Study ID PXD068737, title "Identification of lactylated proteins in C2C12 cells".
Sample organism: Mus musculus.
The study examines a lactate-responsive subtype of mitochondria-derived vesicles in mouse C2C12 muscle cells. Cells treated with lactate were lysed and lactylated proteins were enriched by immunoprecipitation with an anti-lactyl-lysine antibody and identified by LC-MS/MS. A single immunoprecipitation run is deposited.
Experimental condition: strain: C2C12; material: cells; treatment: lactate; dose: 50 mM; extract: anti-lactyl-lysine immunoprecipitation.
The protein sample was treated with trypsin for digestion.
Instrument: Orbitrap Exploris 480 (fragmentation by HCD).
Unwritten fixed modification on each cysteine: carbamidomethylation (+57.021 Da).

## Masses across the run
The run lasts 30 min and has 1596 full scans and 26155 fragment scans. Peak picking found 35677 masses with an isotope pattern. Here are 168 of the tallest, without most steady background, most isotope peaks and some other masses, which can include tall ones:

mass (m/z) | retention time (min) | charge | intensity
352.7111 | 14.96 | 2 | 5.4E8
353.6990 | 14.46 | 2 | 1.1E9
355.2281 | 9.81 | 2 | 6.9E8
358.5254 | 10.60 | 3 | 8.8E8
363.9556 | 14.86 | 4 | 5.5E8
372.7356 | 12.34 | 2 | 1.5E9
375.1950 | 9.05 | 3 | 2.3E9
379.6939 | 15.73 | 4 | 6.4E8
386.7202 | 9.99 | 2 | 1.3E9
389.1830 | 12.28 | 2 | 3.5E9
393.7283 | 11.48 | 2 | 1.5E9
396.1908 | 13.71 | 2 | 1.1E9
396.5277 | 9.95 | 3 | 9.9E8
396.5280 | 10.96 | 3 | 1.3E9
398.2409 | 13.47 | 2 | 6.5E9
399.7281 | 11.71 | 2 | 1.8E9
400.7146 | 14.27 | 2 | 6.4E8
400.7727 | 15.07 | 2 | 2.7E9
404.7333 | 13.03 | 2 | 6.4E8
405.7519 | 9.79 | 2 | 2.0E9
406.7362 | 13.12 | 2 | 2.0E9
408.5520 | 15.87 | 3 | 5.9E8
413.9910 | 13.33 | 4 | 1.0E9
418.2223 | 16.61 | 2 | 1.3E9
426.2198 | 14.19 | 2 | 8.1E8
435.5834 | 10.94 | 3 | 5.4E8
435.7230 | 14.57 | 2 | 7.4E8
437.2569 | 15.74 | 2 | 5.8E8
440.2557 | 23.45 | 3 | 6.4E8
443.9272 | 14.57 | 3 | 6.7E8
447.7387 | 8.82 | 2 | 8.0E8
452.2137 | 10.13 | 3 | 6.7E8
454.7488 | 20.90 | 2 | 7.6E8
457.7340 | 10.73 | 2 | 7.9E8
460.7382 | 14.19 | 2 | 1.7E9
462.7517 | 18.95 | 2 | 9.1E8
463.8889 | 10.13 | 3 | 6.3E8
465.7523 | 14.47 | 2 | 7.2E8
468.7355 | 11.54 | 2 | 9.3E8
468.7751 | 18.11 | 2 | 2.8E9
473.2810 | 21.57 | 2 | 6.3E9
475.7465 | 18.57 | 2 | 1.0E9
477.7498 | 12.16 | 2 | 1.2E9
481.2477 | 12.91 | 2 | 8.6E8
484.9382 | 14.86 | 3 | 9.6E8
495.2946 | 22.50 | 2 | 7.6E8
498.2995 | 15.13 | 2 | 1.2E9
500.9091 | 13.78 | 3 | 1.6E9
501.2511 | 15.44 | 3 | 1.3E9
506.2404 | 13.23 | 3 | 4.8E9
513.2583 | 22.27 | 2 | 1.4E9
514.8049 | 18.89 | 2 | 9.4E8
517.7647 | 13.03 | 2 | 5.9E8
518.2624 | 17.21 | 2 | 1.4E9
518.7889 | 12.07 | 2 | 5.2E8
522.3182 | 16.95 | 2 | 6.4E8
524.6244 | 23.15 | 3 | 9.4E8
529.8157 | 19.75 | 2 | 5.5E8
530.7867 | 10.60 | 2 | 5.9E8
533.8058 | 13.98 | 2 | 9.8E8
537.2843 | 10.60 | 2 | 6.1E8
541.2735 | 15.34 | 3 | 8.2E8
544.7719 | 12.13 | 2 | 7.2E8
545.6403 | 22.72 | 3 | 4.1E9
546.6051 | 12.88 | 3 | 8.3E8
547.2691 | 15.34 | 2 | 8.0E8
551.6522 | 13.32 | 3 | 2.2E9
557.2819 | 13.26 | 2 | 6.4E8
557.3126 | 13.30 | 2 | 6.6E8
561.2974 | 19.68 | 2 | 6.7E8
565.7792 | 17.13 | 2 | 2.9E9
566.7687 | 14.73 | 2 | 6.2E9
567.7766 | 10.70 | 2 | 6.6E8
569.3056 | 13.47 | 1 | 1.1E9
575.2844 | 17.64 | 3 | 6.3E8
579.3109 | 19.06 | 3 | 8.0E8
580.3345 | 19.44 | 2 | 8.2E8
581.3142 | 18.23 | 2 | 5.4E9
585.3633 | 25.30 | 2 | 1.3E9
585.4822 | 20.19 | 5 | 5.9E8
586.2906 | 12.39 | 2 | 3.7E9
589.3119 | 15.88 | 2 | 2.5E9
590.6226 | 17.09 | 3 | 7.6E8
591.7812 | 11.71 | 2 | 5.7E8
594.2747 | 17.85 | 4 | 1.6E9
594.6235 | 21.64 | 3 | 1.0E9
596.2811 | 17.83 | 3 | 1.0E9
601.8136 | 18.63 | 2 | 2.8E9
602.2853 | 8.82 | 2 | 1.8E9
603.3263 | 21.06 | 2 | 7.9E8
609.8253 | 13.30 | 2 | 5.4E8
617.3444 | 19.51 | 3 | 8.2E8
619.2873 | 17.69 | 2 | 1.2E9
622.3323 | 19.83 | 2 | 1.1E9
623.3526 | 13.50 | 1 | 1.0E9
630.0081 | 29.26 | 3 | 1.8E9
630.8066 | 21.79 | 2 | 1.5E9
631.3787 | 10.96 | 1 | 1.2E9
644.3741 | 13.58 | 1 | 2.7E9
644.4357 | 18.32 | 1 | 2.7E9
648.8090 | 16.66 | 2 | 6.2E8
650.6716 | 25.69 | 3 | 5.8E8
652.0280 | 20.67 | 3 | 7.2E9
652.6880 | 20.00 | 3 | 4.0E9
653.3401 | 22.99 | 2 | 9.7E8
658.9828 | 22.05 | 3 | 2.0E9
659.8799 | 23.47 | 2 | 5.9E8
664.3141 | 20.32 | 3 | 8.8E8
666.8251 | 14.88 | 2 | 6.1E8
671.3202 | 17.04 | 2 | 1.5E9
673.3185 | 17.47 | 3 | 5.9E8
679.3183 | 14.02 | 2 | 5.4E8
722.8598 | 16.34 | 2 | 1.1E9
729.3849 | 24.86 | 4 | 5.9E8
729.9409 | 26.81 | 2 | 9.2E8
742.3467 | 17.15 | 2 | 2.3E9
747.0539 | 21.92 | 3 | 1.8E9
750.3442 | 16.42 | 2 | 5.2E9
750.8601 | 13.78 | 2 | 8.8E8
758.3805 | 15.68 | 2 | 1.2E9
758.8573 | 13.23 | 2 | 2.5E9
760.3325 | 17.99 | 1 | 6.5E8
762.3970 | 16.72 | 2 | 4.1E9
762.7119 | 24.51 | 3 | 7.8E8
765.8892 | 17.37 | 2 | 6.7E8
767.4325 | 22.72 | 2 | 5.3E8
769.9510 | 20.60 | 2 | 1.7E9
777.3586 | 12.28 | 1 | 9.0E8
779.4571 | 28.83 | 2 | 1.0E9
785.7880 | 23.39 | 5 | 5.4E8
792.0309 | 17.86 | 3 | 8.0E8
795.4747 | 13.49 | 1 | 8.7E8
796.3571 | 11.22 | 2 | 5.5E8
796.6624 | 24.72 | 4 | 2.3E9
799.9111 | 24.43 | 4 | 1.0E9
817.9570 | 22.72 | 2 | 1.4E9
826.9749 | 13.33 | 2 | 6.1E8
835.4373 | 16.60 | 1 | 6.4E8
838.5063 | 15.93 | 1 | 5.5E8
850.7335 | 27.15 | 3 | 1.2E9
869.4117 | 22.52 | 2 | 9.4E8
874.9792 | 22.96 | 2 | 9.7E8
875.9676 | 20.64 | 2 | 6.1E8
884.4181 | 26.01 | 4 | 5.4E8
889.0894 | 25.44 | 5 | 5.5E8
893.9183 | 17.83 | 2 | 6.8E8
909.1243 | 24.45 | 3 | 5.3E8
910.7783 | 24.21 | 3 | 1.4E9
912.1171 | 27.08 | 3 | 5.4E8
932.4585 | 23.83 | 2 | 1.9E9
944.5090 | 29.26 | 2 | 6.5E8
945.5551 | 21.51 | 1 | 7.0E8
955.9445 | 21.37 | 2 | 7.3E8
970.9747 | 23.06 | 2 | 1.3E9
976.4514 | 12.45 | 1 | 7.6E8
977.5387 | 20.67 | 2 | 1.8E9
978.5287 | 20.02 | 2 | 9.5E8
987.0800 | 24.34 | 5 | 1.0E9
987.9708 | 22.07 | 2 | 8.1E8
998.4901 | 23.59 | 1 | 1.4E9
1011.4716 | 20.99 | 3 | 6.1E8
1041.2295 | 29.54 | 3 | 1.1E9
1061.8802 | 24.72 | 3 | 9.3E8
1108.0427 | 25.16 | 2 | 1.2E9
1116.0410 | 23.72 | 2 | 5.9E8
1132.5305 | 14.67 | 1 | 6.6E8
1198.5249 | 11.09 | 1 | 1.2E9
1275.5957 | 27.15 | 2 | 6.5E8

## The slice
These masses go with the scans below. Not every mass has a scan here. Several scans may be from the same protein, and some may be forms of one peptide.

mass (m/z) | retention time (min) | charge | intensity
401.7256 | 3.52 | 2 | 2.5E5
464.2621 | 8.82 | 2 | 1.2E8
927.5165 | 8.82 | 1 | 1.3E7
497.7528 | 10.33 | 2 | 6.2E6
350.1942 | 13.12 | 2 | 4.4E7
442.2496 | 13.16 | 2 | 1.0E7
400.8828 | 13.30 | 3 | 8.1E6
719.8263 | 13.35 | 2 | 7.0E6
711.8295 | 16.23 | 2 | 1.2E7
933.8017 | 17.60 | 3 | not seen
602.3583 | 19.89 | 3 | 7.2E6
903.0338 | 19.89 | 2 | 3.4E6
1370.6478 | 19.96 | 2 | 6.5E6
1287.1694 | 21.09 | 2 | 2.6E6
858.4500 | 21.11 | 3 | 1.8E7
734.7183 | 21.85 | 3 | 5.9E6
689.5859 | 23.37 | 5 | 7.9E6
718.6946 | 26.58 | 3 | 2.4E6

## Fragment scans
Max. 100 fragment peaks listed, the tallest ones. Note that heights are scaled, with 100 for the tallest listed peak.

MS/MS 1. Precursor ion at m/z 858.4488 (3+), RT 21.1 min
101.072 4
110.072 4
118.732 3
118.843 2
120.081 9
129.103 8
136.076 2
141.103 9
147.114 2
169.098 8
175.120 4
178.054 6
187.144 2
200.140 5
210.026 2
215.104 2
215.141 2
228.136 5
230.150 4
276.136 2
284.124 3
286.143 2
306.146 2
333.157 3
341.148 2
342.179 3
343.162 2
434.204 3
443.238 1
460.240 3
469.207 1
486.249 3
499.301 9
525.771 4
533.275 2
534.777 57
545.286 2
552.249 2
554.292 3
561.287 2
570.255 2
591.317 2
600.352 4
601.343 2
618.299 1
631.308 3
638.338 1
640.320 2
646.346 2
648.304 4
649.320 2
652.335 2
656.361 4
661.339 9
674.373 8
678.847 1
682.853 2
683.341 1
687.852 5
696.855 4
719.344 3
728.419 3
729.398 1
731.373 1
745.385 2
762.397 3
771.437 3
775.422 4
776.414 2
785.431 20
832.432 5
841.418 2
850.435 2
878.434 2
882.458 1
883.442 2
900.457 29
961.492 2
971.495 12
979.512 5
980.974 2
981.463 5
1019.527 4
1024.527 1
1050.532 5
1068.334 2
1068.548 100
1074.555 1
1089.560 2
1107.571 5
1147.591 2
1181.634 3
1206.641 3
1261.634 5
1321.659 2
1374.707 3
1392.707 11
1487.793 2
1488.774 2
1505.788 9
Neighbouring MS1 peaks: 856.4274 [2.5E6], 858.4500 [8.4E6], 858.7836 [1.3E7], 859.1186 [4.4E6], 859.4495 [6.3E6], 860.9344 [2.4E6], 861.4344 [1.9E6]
Call: TKTETITGFQVDAIPAN[Deamidated]GQTPVQR
P(correct): 0.99
Identified fragments:
- 101.072: Q immonium
- 120.081: F immonium
- 141.103: internal PA-CO
- 169.098: internal PA
- 175.120: y1
- 187.144: internal TI-CO
- 200.140: internal QV-CO
- 215.104: internal VD
- 215.141: internal TI
- 228.136: internal QV
- 230.150: b2
- 276.136: internal FQ
- 284.124: internal PAN[Deamidated]
- 286.143: internal VDA
- 306.146: internal TGF
- 333.157: internal GFQ
- 341.148: internal PAN[Deamidated]G
- 343.162: internal QVD
- 434.204: internal TGFQ
- 460.240: b4
- 469.207: internal PAN[Deamidated]GQ
- 486.249: y9(2+)
- 499.301: y4
- 525.771: y10-H2O(2+)
- 534.777: y10(2+)
- 545.286: b10-H2O(2+)
- 554.292: b10(2+)
- 561.287: b5
- 570.255: internal PAN[Deamidated]GQT
- 591.317: y11(2+)
- 600.352: y5
- 652.335: b12-H2O(2+)
- 656.361: b6-H2O
- 661.339: b12(2+)
- 674.373: b6
- 687.852: b13-H2O(2+)
- 696.855: b13(2+)
- 775.422: b7
- 785.431: y7
- 900.457: y8
- 961.492: b9-H2O
- 971.495: y9
- 979.512: b9
- 1050.532: y10-H2O
- 1068.548: y10
- 1089.560: b10-H2O
- 1107.571: b10
- 1181.634: y11
- 1206.641: b11
- 1321.659: b12
- 1374.707: b13-H2O
- 1392.707: b13
- 1487.793: b14-H2O
- 1488.774: b14-NH3
- 1505.788: b14

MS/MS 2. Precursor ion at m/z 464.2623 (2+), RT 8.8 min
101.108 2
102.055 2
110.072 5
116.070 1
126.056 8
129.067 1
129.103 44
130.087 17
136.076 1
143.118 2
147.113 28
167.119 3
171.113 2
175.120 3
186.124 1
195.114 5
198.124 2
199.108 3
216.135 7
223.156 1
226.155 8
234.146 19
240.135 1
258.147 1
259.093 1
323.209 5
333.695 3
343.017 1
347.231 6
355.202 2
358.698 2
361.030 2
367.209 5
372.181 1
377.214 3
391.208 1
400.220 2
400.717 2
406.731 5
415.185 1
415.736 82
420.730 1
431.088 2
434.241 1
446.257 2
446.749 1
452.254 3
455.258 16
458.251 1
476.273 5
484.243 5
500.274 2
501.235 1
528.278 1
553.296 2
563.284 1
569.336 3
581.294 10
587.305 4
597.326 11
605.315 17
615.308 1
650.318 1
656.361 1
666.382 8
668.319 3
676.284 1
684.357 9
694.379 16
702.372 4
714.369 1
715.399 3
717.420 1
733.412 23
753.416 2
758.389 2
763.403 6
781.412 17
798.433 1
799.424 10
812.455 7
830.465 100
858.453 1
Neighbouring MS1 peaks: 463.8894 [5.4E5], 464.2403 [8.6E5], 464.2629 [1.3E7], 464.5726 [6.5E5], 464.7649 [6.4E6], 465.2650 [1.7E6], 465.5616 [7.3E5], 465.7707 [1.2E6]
Call: KSLEEPPK
P(correct): 0.90
Identified fragments:
- 101.108: a1
- 102.055: E immonium
- 129.103: y1-H2O
- 130.087: y1-NH3
- 147.113: y1
- 198.124: b2-H2O
- 199.108: b2-NH3
- 216.135: b2
- 226.155: y2-H2O
- 323.209: y3-H2O
- 372.181: internal LEE
- 391.208: b7(2+)
- 452.254: y4-H2O
- 455.258: prec-H2O(2+)
- 581.294: y5-H2O
- 587.305: b5
- 656.361: a6
- 684.357: b6
- 694.379: y6-H2O
- 753.416: a7
- 763.403: b7-H2O
- 781.412: b7
- 799.424: y7

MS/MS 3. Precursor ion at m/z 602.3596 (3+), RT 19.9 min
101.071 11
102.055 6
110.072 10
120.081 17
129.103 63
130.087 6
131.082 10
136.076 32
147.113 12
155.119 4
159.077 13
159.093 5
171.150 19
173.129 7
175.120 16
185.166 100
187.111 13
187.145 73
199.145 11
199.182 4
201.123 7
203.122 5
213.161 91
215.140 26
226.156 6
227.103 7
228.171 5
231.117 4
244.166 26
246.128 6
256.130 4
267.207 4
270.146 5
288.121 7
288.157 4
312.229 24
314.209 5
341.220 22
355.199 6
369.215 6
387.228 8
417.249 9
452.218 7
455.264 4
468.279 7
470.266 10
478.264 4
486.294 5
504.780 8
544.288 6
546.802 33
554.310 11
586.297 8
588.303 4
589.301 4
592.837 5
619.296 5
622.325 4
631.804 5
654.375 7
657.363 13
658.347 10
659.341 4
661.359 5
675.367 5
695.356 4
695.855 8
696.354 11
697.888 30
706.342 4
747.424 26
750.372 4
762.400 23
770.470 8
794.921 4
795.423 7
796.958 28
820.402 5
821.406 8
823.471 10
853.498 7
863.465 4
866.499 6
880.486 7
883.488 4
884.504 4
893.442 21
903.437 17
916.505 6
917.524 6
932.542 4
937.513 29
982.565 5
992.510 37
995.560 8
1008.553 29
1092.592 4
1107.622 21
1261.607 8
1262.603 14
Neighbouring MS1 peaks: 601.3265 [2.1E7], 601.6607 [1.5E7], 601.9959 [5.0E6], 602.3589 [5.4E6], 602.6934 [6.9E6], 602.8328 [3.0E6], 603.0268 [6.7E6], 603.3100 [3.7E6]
Call: VLVVSSIVAGGPQKPEPK
P(correct): 0.99
Identified fragments:
- 101.071: Q immonium
- 102.055: E immonium
- 129.103: y1-H2O
- 130.087: y1-NH3
- 147.113: y1
- 185.166: a2
- 187.111: y3(2+)
- 213.161: b2
- 226.156: y2-H2O
- 244.166: y2
- 270.146: internal SSI-H2O
- 288.157: internal SSI
- 312.229: b3
- 355.199: y3-H2O
- 387.228: internal VSSI
- 470.266: y4
- 504.780: y10(2+)
- 554.310: y11(2+)
- 654.375: y13(2+)
- 697.888: y14(2+)
- 747.424: y15(2+)
- 796.958: y16(2+)
- 823.471: y7
- 853.498: y17(2+)
- 863.465: y8-NH3
- 880.486: y8
- 937.513: y9
- 1008.553: y10
- 1107.622: y11
Probably mixed in: TLVVKPEDVYAMNPPK, charge 3, m/z 600.99; its peaks: b2 215.140, b3 314.209, y3 341.220, y4 455.264, y7 820.402

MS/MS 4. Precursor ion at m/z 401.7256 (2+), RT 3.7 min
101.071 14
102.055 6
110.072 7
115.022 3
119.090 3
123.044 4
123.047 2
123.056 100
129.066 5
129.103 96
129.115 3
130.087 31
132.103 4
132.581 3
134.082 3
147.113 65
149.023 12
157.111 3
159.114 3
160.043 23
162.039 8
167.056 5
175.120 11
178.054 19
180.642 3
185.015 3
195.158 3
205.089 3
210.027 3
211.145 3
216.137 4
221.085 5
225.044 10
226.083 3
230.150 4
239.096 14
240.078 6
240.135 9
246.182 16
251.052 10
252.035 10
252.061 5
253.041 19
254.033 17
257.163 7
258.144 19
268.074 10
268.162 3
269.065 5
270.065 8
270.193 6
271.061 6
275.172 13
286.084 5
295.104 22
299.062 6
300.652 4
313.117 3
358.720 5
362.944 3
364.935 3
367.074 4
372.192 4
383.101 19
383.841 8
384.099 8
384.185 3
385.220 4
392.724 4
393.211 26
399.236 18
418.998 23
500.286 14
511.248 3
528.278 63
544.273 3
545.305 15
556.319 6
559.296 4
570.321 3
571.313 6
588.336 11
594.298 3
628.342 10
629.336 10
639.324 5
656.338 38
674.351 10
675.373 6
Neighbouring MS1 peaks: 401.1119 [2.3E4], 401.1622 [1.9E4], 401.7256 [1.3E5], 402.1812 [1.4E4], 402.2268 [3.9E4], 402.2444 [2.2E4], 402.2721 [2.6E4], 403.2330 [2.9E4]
Call: KQDGVQK
P(correct): 0.85
Identified fragments:
- 101.071: Q immonium
- 129.103: y1-H2O
- 130.087: y1-NH3
- 147.113: y1
- 216.137: y4(2+)
- 240.135: b2-NH3
- 257.163: b2
- 258.144: y2-NH3
- 275.172: y2
- 372.192: b3
- 392.724: prec-H2O(2+)
- 393.211: prec-NH3(2+)
- 500.286: a5
- 511.248: b5-NH3
- 528.278: b5
- 628.342: a6
- 656.338: b6
- 674.351: y6

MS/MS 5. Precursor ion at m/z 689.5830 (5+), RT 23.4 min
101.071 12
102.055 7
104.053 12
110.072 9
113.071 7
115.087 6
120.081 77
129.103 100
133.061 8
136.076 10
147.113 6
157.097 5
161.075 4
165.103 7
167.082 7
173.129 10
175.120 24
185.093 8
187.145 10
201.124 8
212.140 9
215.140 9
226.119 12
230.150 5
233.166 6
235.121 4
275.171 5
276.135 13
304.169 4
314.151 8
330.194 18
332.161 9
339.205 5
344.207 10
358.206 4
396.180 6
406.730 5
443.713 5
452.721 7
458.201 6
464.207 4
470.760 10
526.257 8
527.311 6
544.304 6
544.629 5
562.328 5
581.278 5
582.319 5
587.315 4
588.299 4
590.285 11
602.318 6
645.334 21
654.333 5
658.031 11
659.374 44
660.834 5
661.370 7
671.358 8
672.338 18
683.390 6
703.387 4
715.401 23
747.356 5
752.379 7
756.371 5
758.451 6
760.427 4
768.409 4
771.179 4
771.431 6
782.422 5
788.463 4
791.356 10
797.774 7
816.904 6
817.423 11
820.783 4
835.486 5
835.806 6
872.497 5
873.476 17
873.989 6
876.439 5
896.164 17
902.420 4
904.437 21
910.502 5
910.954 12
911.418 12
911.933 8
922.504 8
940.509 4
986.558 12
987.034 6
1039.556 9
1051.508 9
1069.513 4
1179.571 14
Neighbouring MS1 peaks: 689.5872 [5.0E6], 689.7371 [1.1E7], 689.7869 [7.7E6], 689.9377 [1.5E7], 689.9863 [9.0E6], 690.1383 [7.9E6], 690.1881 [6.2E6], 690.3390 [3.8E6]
Call: KKTDELPQLVTLPHPNLHGPEILDVPSTVQK
P(correct): 0.99
Identified fragments:
- 101.071: Q immonium
- 102.055: E immonium
- 110.072: H immonium
- 129.103: b2(2+)
- 147.113: y1
- 275.171: y2
- 330.194: y6(2+)
- 339.205: internal LPQ
- 358.206: b6(2+)
- 406.730: b7(2+)
- 470.760: b8(2+)
- 527.311: b9(2+)
- 544.304: y5-H2O
- 562.328: y5
- 602.318: b5
- 659.374: y6
- 715.401: b6
- 758.451: y7
- 782.422: b21(3+)
- 797.774: y22(3+)
- 873.476: y8
- 873.989: y16(2+)
- 896.164: b24(3+)
- 910.502: y25(3+)
- 922.504: y17(2+)
- 940.509: b8
- 986.558: y9
- 1039.556: y19(2+)

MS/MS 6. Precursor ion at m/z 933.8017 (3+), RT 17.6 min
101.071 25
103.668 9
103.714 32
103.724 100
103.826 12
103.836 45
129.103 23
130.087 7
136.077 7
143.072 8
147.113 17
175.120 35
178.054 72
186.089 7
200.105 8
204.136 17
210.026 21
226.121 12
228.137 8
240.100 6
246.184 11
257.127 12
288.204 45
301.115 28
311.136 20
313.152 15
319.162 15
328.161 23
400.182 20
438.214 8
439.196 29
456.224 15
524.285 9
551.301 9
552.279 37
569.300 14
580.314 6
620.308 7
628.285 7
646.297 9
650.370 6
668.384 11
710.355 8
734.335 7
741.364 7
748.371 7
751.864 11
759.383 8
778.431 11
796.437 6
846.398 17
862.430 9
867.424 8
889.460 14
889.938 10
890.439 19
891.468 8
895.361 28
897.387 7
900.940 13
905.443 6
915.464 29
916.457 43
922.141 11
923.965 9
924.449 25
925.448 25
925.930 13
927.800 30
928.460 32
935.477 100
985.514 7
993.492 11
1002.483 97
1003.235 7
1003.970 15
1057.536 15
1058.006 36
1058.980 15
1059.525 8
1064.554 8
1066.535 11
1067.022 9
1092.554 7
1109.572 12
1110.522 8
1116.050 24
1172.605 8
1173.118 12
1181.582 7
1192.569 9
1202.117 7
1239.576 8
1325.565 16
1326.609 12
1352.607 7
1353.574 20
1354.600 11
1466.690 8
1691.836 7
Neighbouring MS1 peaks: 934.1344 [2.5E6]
Call: QAQQIVQPQSPVAVSQSKPGCFDN[Deamidated]GK
P(correct): 0.99
Identified fragments:
- 101.071: a1
- 129.103: y1-H2O
- 130.087: y1-NH3
- 147.113: y1
- 200.105: b2
- 204.136: y2
- 311.136: b3-NH3
- 313.152: internal PQS
- 319.162: y3
- 328.161: b3
- 438.214: b4-H2O
- 439.196: b4-NH3
- 456.224: b4
- 551.301: b5-H2O
- 552.279: b5-NH3
- 569.300: b5
- 580.314: internal PQSPVA
- 650.370: b6-H2O
- 668.384: b6
- 778.431: b7-H2O
- 796.437: b7
- 846.398: y16(2+)
- 889.938: y17(2+)
- 890.439: y17(2+) 13C
- 895.361: y8
- 927.800: prec-H2O(3+)
- 993.492: y19-H2O(2+)
- 1002.483: y19(2+)
- 1058.006: y20-NH3(2+)
- 1066.535: y20(2+)
- 1116.050: y21(2+)
- 1172.605: y22(2+)
- 1325.565: y12
- 1691.836: y16

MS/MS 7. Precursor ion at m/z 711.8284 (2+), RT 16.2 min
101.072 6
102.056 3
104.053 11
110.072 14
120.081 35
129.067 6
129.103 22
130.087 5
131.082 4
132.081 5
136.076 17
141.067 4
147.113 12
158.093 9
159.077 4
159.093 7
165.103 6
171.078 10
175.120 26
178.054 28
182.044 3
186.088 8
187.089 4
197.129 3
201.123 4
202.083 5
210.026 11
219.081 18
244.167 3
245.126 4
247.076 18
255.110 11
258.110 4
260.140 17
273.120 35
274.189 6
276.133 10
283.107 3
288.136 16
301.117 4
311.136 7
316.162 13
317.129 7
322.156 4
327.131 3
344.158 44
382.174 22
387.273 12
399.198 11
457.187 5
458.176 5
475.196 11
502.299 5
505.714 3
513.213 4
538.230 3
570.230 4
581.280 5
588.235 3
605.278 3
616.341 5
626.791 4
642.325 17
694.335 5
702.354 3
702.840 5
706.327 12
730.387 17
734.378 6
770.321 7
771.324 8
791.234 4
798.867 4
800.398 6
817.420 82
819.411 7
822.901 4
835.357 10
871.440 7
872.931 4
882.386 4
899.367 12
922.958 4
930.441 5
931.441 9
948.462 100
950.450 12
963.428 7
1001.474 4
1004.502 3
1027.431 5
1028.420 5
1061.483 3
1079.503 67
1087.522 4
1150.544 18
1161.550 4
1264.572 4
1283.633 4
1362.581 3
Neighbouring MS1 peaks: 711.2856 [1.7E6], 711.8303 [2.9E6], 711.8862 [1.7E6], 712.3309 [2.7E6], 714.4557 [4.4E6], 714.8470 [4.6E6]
Call: ASNAMMSNNDLVR
P(correct): 0.99
Identified fragments:
- 104.053: M immonium
- 131.082: a2
- 141.067: b2-H2O
- 158.093: y1-NH3
- 159.077: b2
- 175.120: y1
- 186.088: internal NA
- 202.083: internal SN
- 219.081: internal MS
- 245.126: a3
- 255.110: b3-H2O
- 273.120: b3
- 274.189: y2
- 316.162: a4
- 317.129: internal NAM
- 327.131: b4-NH3
- 344.158: b4
- 387.273: y3
- 457.187: b5-H2O
- 458.176: b5-NH3
- 475.196: b5
- 502.299: y4
- 588.235: b6-H2O
- 616.341: y5
- 730.387: y6
- 800.398: y7-NH3
- 817.420: y7
- 930.441: y8-H2O
- 931.441: y8-NH3
- 948.462: y8
- 1061.483: y9-H2O
- 1079.503: y9
- 1150.544: y10
- 1264.572: y11

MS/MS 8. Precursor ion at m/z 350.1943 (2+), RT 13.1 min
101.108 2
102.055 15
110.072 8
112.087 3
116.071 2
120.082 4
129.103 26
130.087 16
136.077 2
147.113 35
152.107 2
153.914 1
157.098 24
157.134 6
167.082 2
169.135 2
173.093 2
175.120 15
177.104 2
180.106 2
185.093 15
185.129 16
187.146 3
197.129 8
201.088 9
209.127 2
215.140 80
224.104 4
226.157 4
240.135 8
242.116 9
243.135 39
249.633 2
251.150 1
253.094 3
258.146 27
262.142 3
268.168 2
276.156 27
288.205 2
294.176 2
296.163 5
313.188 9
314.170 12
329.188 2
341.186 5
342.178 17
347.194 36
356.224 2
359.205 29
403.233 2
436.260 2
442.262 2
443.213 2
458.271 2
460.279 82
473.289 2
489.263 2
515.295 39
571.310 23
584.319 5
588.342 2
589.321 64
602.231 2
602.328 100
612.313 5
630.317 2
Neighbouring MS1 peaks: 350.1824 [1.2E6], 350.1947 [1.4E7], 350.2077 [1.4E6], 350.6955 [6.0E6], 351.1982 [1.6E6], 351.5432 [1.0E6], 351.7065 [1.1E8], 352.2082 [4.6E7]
Call: SPGVRSP
P(correct): 0.70
Identified fragments:
- 112.087: R-NH3 immonium
- 116.071: y1
- 157.098: a2
- 167.082: b2-H2O
- 185.093: b2
- 224.104: b3-H2O
- 242.116: b3
- 313.188: a4
- 341.186: b4
- 342.178: y3-NH3
- 359.205: y3
- 458.271: y4
- 515.295: y5
- 584.319: b6

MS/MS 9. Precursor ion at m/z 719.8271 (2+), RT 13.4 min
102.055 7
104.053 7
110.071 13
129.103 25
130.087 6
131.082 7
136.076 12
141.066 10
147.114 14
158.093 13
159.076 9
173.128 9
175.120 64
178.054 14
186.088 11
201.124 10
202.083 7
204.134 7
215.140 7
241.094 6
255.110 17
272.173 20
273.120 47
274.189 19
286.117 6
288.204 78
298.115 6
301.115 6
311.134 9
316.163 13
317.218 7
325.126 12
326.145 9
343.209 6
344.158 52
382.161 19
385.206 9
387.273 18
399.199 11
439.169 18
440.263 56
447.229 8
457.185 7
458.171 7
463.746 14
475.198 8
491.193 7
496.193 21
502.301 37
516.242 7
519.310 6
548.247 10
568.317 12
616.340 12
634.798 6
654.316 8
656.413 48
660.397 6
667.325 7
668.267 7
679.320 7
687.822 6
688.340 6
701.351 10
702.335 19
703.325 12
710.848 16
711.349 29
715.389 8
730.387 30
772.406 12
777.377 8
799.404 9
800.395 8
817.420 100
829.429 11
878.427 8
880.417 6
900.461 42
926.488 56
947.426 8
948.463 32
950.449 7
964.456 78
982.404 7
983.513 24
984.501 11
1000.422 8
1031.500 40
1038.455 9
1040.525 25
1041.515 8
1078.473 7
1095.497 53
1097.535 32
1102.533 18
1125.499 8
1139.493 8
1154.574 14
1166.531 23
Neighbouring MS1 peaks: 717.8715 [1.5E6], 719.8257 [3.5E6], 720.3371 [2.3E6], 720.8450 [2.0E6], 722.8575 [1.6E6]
Against scan 7, this peptide measures about 16.00 Da heavier. Recurring here: scan 7's b5, y1, y2, y3, y4, y5, y6 and y7. Shifted by that mass: that scan's y8 to 964.456, y9 to 1095.497, y10 to 1166.531.
Call: ASNAMM[Oxidation]SNNDLVR
P(correct): 0.98
Identified fragments:
- 104.053: M immonium
- 131.082: a2
- 141.066: b2-H2O
- 158.093: y1-NH3
- 159.076: b2
- 175.120: y1
- 255.110: b3-H2O
- 273.120: b3
- 274.189: y2
- 316.163: a4
- 326.145: b4-H2O
- 344.158: b4
- 387.273: y3
- 457.185: b5-H2O
- 458.171: b5-NH3
- 475.198: b5
- 502.301: y4
- 548.247: y9(2+)
- 616.340: y5
- 730.387: y6
- 799.404: y7-H2O
- 800.395: y7-NH3
- 817.420: y7
- 900.461: y8-CH4SO
- 947.426: y8-NH3
- 964.456: y8
- 1031.500: y9-CH4SO
- 1078.473: y9-NH3
- 1095.497: y9
- 1102.533: y10-CH4SO
- 1166.531: y10
Probably mixed in: GGGGGGGGGPGGFQPAPR, charge 2, m/z 720.34; its peaks: y2 272.173, b5 286.117, y3 343.209, y4 440.263, y6 715.389, y8 829.429, y9 926.488, y10 983.513, b14 1000.422, y11 1040.525, y13 1154.574

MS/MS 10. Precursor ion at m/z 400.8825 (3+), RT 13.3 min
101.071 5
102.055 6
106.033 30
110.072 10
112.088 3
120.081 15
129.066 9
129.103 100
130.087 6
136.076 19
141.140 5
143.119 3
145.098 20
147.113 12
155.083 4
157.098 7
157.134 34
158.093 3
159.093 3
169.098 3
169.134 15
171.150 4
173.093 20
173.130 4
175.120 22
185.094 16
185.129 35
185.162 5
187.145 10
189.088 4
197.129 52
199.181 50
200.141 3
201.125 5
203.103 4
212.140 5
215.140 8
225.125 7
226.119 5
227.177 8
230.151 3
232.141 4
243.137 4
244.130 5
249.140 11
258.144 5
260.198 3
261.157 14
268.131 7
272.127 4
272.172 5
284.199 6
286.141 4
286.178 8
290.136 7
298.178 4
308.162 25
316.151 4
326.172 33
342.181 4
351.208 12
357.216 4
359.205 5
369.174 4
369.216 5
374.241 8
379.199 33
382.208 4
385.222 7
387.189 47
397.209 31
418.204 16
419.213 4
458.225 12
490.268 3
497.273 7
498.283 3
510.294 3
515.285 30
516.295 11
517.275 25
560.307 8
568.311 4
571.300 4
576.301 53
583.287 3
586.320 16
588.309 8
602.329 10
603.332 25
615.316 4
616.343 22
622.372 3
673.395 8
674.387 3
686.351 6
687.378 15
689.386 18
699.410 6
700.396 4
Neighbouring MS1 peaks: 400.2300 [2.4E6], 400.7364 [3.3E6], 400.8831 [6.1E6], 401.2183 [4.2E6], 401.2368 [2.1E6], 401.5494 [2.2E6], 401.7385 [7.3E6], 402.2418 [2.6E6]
Call: EKEKEERPR
P(correct): 0.75
Identified fragments:
- 102.055: a1
- 112.088: R-NH3 immonium
- 158.093: y1-NH3
- 175.120: y1
- 185.094: b3-H2O(2+)
- 230.151: a2
- 249.140: b4-H2O(2+)
- 258.144: b2
- 272.172: y2
- 369.174: b3-H2O
- 387.189: b3
- 497.273: b4-H2O
- 515.285: b4
- 686.351: y5

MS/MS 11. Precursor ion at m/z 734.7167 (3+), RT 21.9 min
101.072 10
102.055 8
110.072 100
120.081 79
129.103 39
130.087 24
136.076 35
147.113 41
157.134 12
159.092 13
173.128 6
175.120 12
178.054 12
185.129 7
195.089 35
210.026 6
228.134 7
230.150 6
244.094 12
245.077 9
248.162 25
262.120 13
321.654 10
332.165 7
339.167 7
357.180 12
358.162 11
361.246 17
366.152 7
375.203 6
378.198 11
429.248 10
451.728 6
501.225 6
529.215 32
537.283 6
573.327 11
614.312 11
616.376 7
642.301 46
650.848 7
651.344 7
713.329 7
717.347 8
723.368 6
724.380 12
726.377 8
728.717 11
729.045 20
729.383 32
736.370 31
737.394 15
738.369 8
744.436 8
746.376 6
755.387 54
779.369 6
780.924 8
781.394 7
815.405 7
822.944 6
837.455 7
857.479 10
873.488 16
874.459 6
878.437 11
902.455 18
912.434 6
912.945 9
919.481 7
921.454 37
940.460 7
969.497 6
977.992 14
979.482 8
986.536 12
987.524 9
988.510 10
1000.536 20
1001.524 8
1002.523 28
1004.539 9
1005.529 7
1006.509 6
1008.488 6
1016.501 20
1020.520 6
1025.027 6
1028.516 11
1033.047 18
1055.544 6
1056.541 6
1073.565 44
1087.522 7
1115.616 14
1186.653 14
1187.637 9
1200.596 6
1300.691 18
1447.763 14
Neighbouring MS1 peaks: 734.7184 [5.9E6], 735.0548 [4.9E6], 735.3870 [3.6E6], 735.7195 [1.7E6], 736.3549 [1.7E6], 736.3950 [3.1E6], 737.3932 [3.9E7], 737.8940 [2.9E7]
Call: HGGNYLLFNLSEQRPDITK
P(correct): 0.99
Identified fragments:
- 101.072: Q immonium
- 102.055: E immonium
- 110.072: H immonium
- 120.081: F immonium
- 129.103: y1-H2O
- 130.087: y1-NH3
- 136.076: Y immonium
- 147.113: y1
- 195.089: b2
- 228.134: internal NL
- 230.150: y2-H2O
- 248.162: y2
- 262.120: internal FN
- 321.654: b6(2+)
- 361.246: y3
- 366.152: b4
- 375.203: internal LFN
- 378.198: b7(2+)
- 429.248: y7(2+)
- 451.728: b8(2+)
- 501.225: a5
- 529.215: b5
- 537.283: y9(2+)
- 573.327: y5
- 642.301: b6
- 650.848: y11(2+)
- 651.344: y11(2+) 13C
- 724.380: y12(2+)
- 728.717: prec-H2O(3+)
- 729.045: prec-NH3(3+)
- 729.383: prec-NH3(3+) 13C
- 738.369: b7-NH3
- 755.387: b7
- 780.924: y13(2+)
- 815.405: b14(2+)
- 837.455: y14(2+)
- 857.479: y7
- 874.459: a8
- 902.455: b8
- 912.434: b16-H2O(2+)
- 912.945: b16-NH3(2+)
- 921.454: b16(2+)
- 969.497: y8-NH3
- 977.992: b17(2+)
- 986.536: y8
- 988.510: a9
- 1004.539: y17(2+)
- 1016.501: b9
- 1028.516: b18(2+)
- 1033.047: y18(2+)
- 1055.544: y9-H2O
- 1056.541: y9-NH3
- 1073.565: y9
- 1186.653: y10
- 1300.691: y11
- 1447.763: y12

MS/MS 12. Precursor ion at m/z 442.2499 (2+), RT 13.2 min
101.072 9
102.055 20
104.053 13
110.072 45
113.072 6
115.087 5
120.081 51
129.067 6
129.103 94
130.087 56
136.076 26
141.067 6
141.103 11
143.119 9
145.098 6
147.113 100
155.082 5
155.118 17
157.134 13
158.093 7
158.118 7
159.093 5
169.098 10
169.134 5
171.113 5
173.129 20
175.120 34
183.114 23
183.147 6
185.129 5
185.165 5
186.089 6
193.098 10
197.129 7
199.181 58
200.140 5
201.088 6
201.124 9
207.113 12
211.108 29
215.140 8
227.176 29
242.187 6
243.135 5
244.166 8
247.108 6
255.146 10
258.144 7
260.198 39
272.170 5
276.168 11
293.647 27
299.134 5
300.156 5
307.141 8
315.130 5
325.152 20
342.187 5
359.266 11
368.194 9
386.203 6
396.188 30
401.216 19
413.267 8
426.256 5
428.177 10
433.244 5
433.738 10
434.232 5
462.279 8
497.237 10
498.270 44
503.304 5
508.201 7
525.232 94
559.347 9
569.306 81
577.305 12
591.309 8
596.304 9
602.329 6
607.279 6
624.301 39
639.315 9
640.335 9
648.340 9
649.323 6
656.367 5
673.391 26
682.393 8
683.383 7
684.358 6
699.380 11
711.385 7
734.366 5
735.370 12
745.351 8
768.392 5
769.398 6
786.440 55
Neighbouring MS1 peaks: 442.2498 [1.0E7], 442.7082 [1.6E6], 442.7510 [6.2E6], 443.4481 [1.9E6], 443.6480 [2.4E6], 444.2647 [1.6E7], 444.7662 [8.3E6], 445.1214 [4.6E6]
Call: YTYPVLK
P(correct): 0.85
Identified fragments:
- 129.103: y1-H2O
- 130.087: y1-NH3
- 136.076: Y immonium
- 147.113: y1
- 242.187: y2-H2O
- 247.108: b2-H2O
- 260.198: y2
- 359.266: y3
- 428.177: b3
- 433.244: prec-H2O(2+)
- 433.738: prec-NH3(2+)
- 497.237: a4
- 525.232: b4
- 596.304: a5
- 624.301: b5

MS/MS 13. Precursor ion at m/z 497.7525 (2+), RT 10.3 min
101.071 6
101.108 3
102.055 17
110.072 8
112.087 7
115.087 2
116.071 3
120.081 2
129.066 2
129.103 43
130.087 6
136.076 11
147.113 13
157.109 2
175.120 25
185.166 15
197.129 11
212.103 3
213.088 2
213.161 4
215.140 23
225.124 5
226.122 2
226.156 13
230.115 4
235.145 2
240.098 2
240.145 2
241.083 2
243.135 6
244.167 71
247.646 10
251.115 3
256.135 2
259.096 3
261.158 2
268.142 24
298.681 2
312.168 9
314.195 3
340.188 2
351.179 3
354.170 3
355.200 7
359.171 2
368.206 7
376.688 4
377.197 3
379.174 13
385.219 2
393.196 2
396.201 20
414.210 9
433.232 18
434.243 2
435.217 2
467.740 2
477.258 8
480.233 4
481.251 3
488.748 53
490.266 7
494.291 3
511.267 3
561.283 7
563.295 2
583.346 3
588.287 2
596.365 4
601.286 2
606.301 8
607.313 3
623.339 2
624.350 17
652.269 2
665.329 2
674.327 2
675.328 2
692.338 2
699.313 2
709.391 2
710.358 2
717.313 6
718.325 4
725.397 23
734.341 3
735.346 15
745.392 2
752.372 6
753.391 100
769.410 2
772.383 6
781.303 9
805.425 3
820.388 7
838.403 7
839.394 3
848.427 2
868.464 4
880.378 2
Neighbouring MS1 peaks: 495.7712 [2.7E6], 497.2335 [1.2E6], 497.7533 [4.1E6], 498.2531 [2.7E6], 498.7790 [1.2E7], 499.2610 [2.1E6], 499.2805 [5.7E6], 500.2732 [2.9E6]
Call: ELEEYRR
P(correct): 0.98
Identified fragments:
- 102.055: a1
- 112.087: R-NH3 immonium
- 136.076: Y immonium
- 157.109: y1-H2O
- 175.120: y1
- 215.140: a2
- 225.124: b2-H2O
- 243.135: b2
- 312.168: y4(2+)
- 314.195: y2-NH3
- 354.170: b3-H2O
- 376.688: y5(2+)
- 433.232: y6(2+)
- 477.258: y3-NH3
- 488.748: prec-H2O(2+)
- 494.291: y3
- 606.301: y4-NH3
- 735.346: y5-NH3
- 752.372: y5
- 820.388: b6
- 848.427: y6-NH3

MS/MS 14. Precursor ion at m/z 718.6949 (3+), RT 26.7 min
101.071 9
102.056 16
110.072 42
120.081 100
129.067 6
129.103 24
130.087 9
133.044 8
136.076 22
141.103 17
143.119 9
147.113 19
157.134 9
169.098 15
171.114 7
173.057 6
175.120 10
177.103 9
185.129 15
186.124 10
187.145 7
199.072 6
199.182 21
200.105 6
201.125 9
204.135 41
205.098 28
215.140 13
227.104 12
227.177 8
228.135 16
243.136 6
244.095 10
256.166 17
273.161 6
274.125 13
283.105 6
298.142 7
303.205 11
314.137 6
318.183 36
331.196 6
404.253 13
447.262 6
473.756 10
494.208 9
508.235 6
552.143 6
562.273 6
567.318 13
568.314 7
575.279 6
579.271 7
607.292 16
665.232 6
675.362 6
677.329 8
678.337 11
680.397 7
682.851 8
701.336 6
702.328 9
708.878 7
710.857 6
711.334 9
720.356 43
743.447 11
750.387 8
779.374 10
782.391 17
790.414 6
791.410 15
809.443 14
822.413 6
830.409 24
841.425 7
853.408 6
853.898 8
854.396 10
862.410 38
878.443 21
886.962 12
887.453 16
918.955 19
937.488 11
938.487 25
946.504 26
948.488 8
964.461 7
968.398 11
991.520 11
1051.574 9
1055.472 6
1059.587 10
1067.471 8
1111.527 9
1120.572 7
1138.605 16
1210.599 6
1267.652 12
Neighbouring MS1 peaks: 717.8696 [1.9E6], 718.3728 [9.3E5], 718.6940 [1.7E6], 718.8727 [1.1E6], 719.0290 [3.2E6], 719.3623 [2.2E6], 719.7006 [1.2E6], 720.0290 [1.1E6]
Call: FGIICM[Oxidation]EDLIHEIYTVGK
P(correct): 0.99
Identified fragments:
- 102.056: E immonium
- 110.072: H immonium
- 120.081: F immonium
- 129.103: y1-H2O
- 130.087: y1-NH3
- 133.044: C(cam) immonium
- 136.076: Y immonium
- 147.113: y1
- 177.103: a2
- 186.124: y2-H2O
- 204.135: y2
- 205.098: b2
- 303.205: y3
- 318.183: b3
- 404.253: y4
- 473.756: y8(2+)
- 552.143: internal CM[Oxidation]ED
- 567.318: y5
- 680.397: y6
- 708.878: y12(2+)
- 782.391: y13(2+)
- 809.443: y7
- 830.409: y14-CH4SO(2+)
- 853.408: y14-H2O(2+)
- 853.898: y14-NH3(2+)
- 854.396: y14-NH3(2+) 13C
- 862.410: y14(2+)
- 918.955: y15(2+)
- 946.504: y8
- 1059.587: y9

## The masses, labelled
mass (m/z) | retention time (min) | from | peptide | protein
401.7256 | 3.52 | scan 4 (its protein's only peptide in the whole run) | KQDGVQK | Slc23a4 (rests on one peptide)
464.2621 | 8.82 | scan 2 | KSLEEPPK | Ttn
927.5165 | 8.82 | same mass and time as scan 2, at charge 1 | KSLEEPPK | Ttn
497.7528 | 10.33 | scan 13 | ELEEYRR | Add1
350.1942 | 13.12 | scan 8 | SPGVRSP (uncertain) | Tns1, if the peptide is right
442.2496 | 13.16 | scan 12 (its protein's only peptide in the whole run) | YTYPVLK | Kcnip1 (rests on one peptide)
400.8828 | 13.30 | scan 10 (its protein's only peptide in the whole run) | EKEKEERPR (uncertain) | Ap3d1, if the peptide is right (rests on one peptide)
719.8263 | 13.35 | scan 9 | ASNAMM[Oxidation]SNNDLVR | Tmod1
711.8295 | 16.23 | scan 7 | ASNAMMSNNDLVR | Tmod1
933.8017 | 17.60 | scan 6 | QAQQIVQPQSPVAVSQSKPGCFDN[Deamidated]GK | Fn1
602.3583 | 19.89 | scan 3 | VLVVSSIVAGGPQKPEPK | Fmr1
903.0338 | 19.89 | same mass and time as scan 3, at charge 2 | VLVVSSIVAGGPQKPEPK | Fmr1
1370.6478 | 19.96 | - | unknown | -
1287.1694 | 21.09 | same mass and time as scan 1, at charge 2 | TKTETITGFQVDAIPAN[Deamidated]GQTPVQR | Fn1
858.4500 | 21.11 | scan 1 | TKTETITGFQVDAIPAN[Deamidated]GQTPVQR | Fn1
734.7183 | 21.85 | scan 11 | HGGNYLLFNLSEQRPDITK | Tns1
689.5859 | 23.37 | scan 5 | KKTDELPQLVTLPHPNLHGPEILDVPSTVQK | Fn1
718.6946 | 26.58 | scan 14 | FGIICM[Oxidation]EDLIHEIYTVGK | Rpl7

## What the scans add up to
- Scans 1, 5 and 6: 3 peptides of Fibronectin (Fn1, P11276). These scans cover residues 33-58, 1926-1949 and 2079-2109 of its 2477 residues.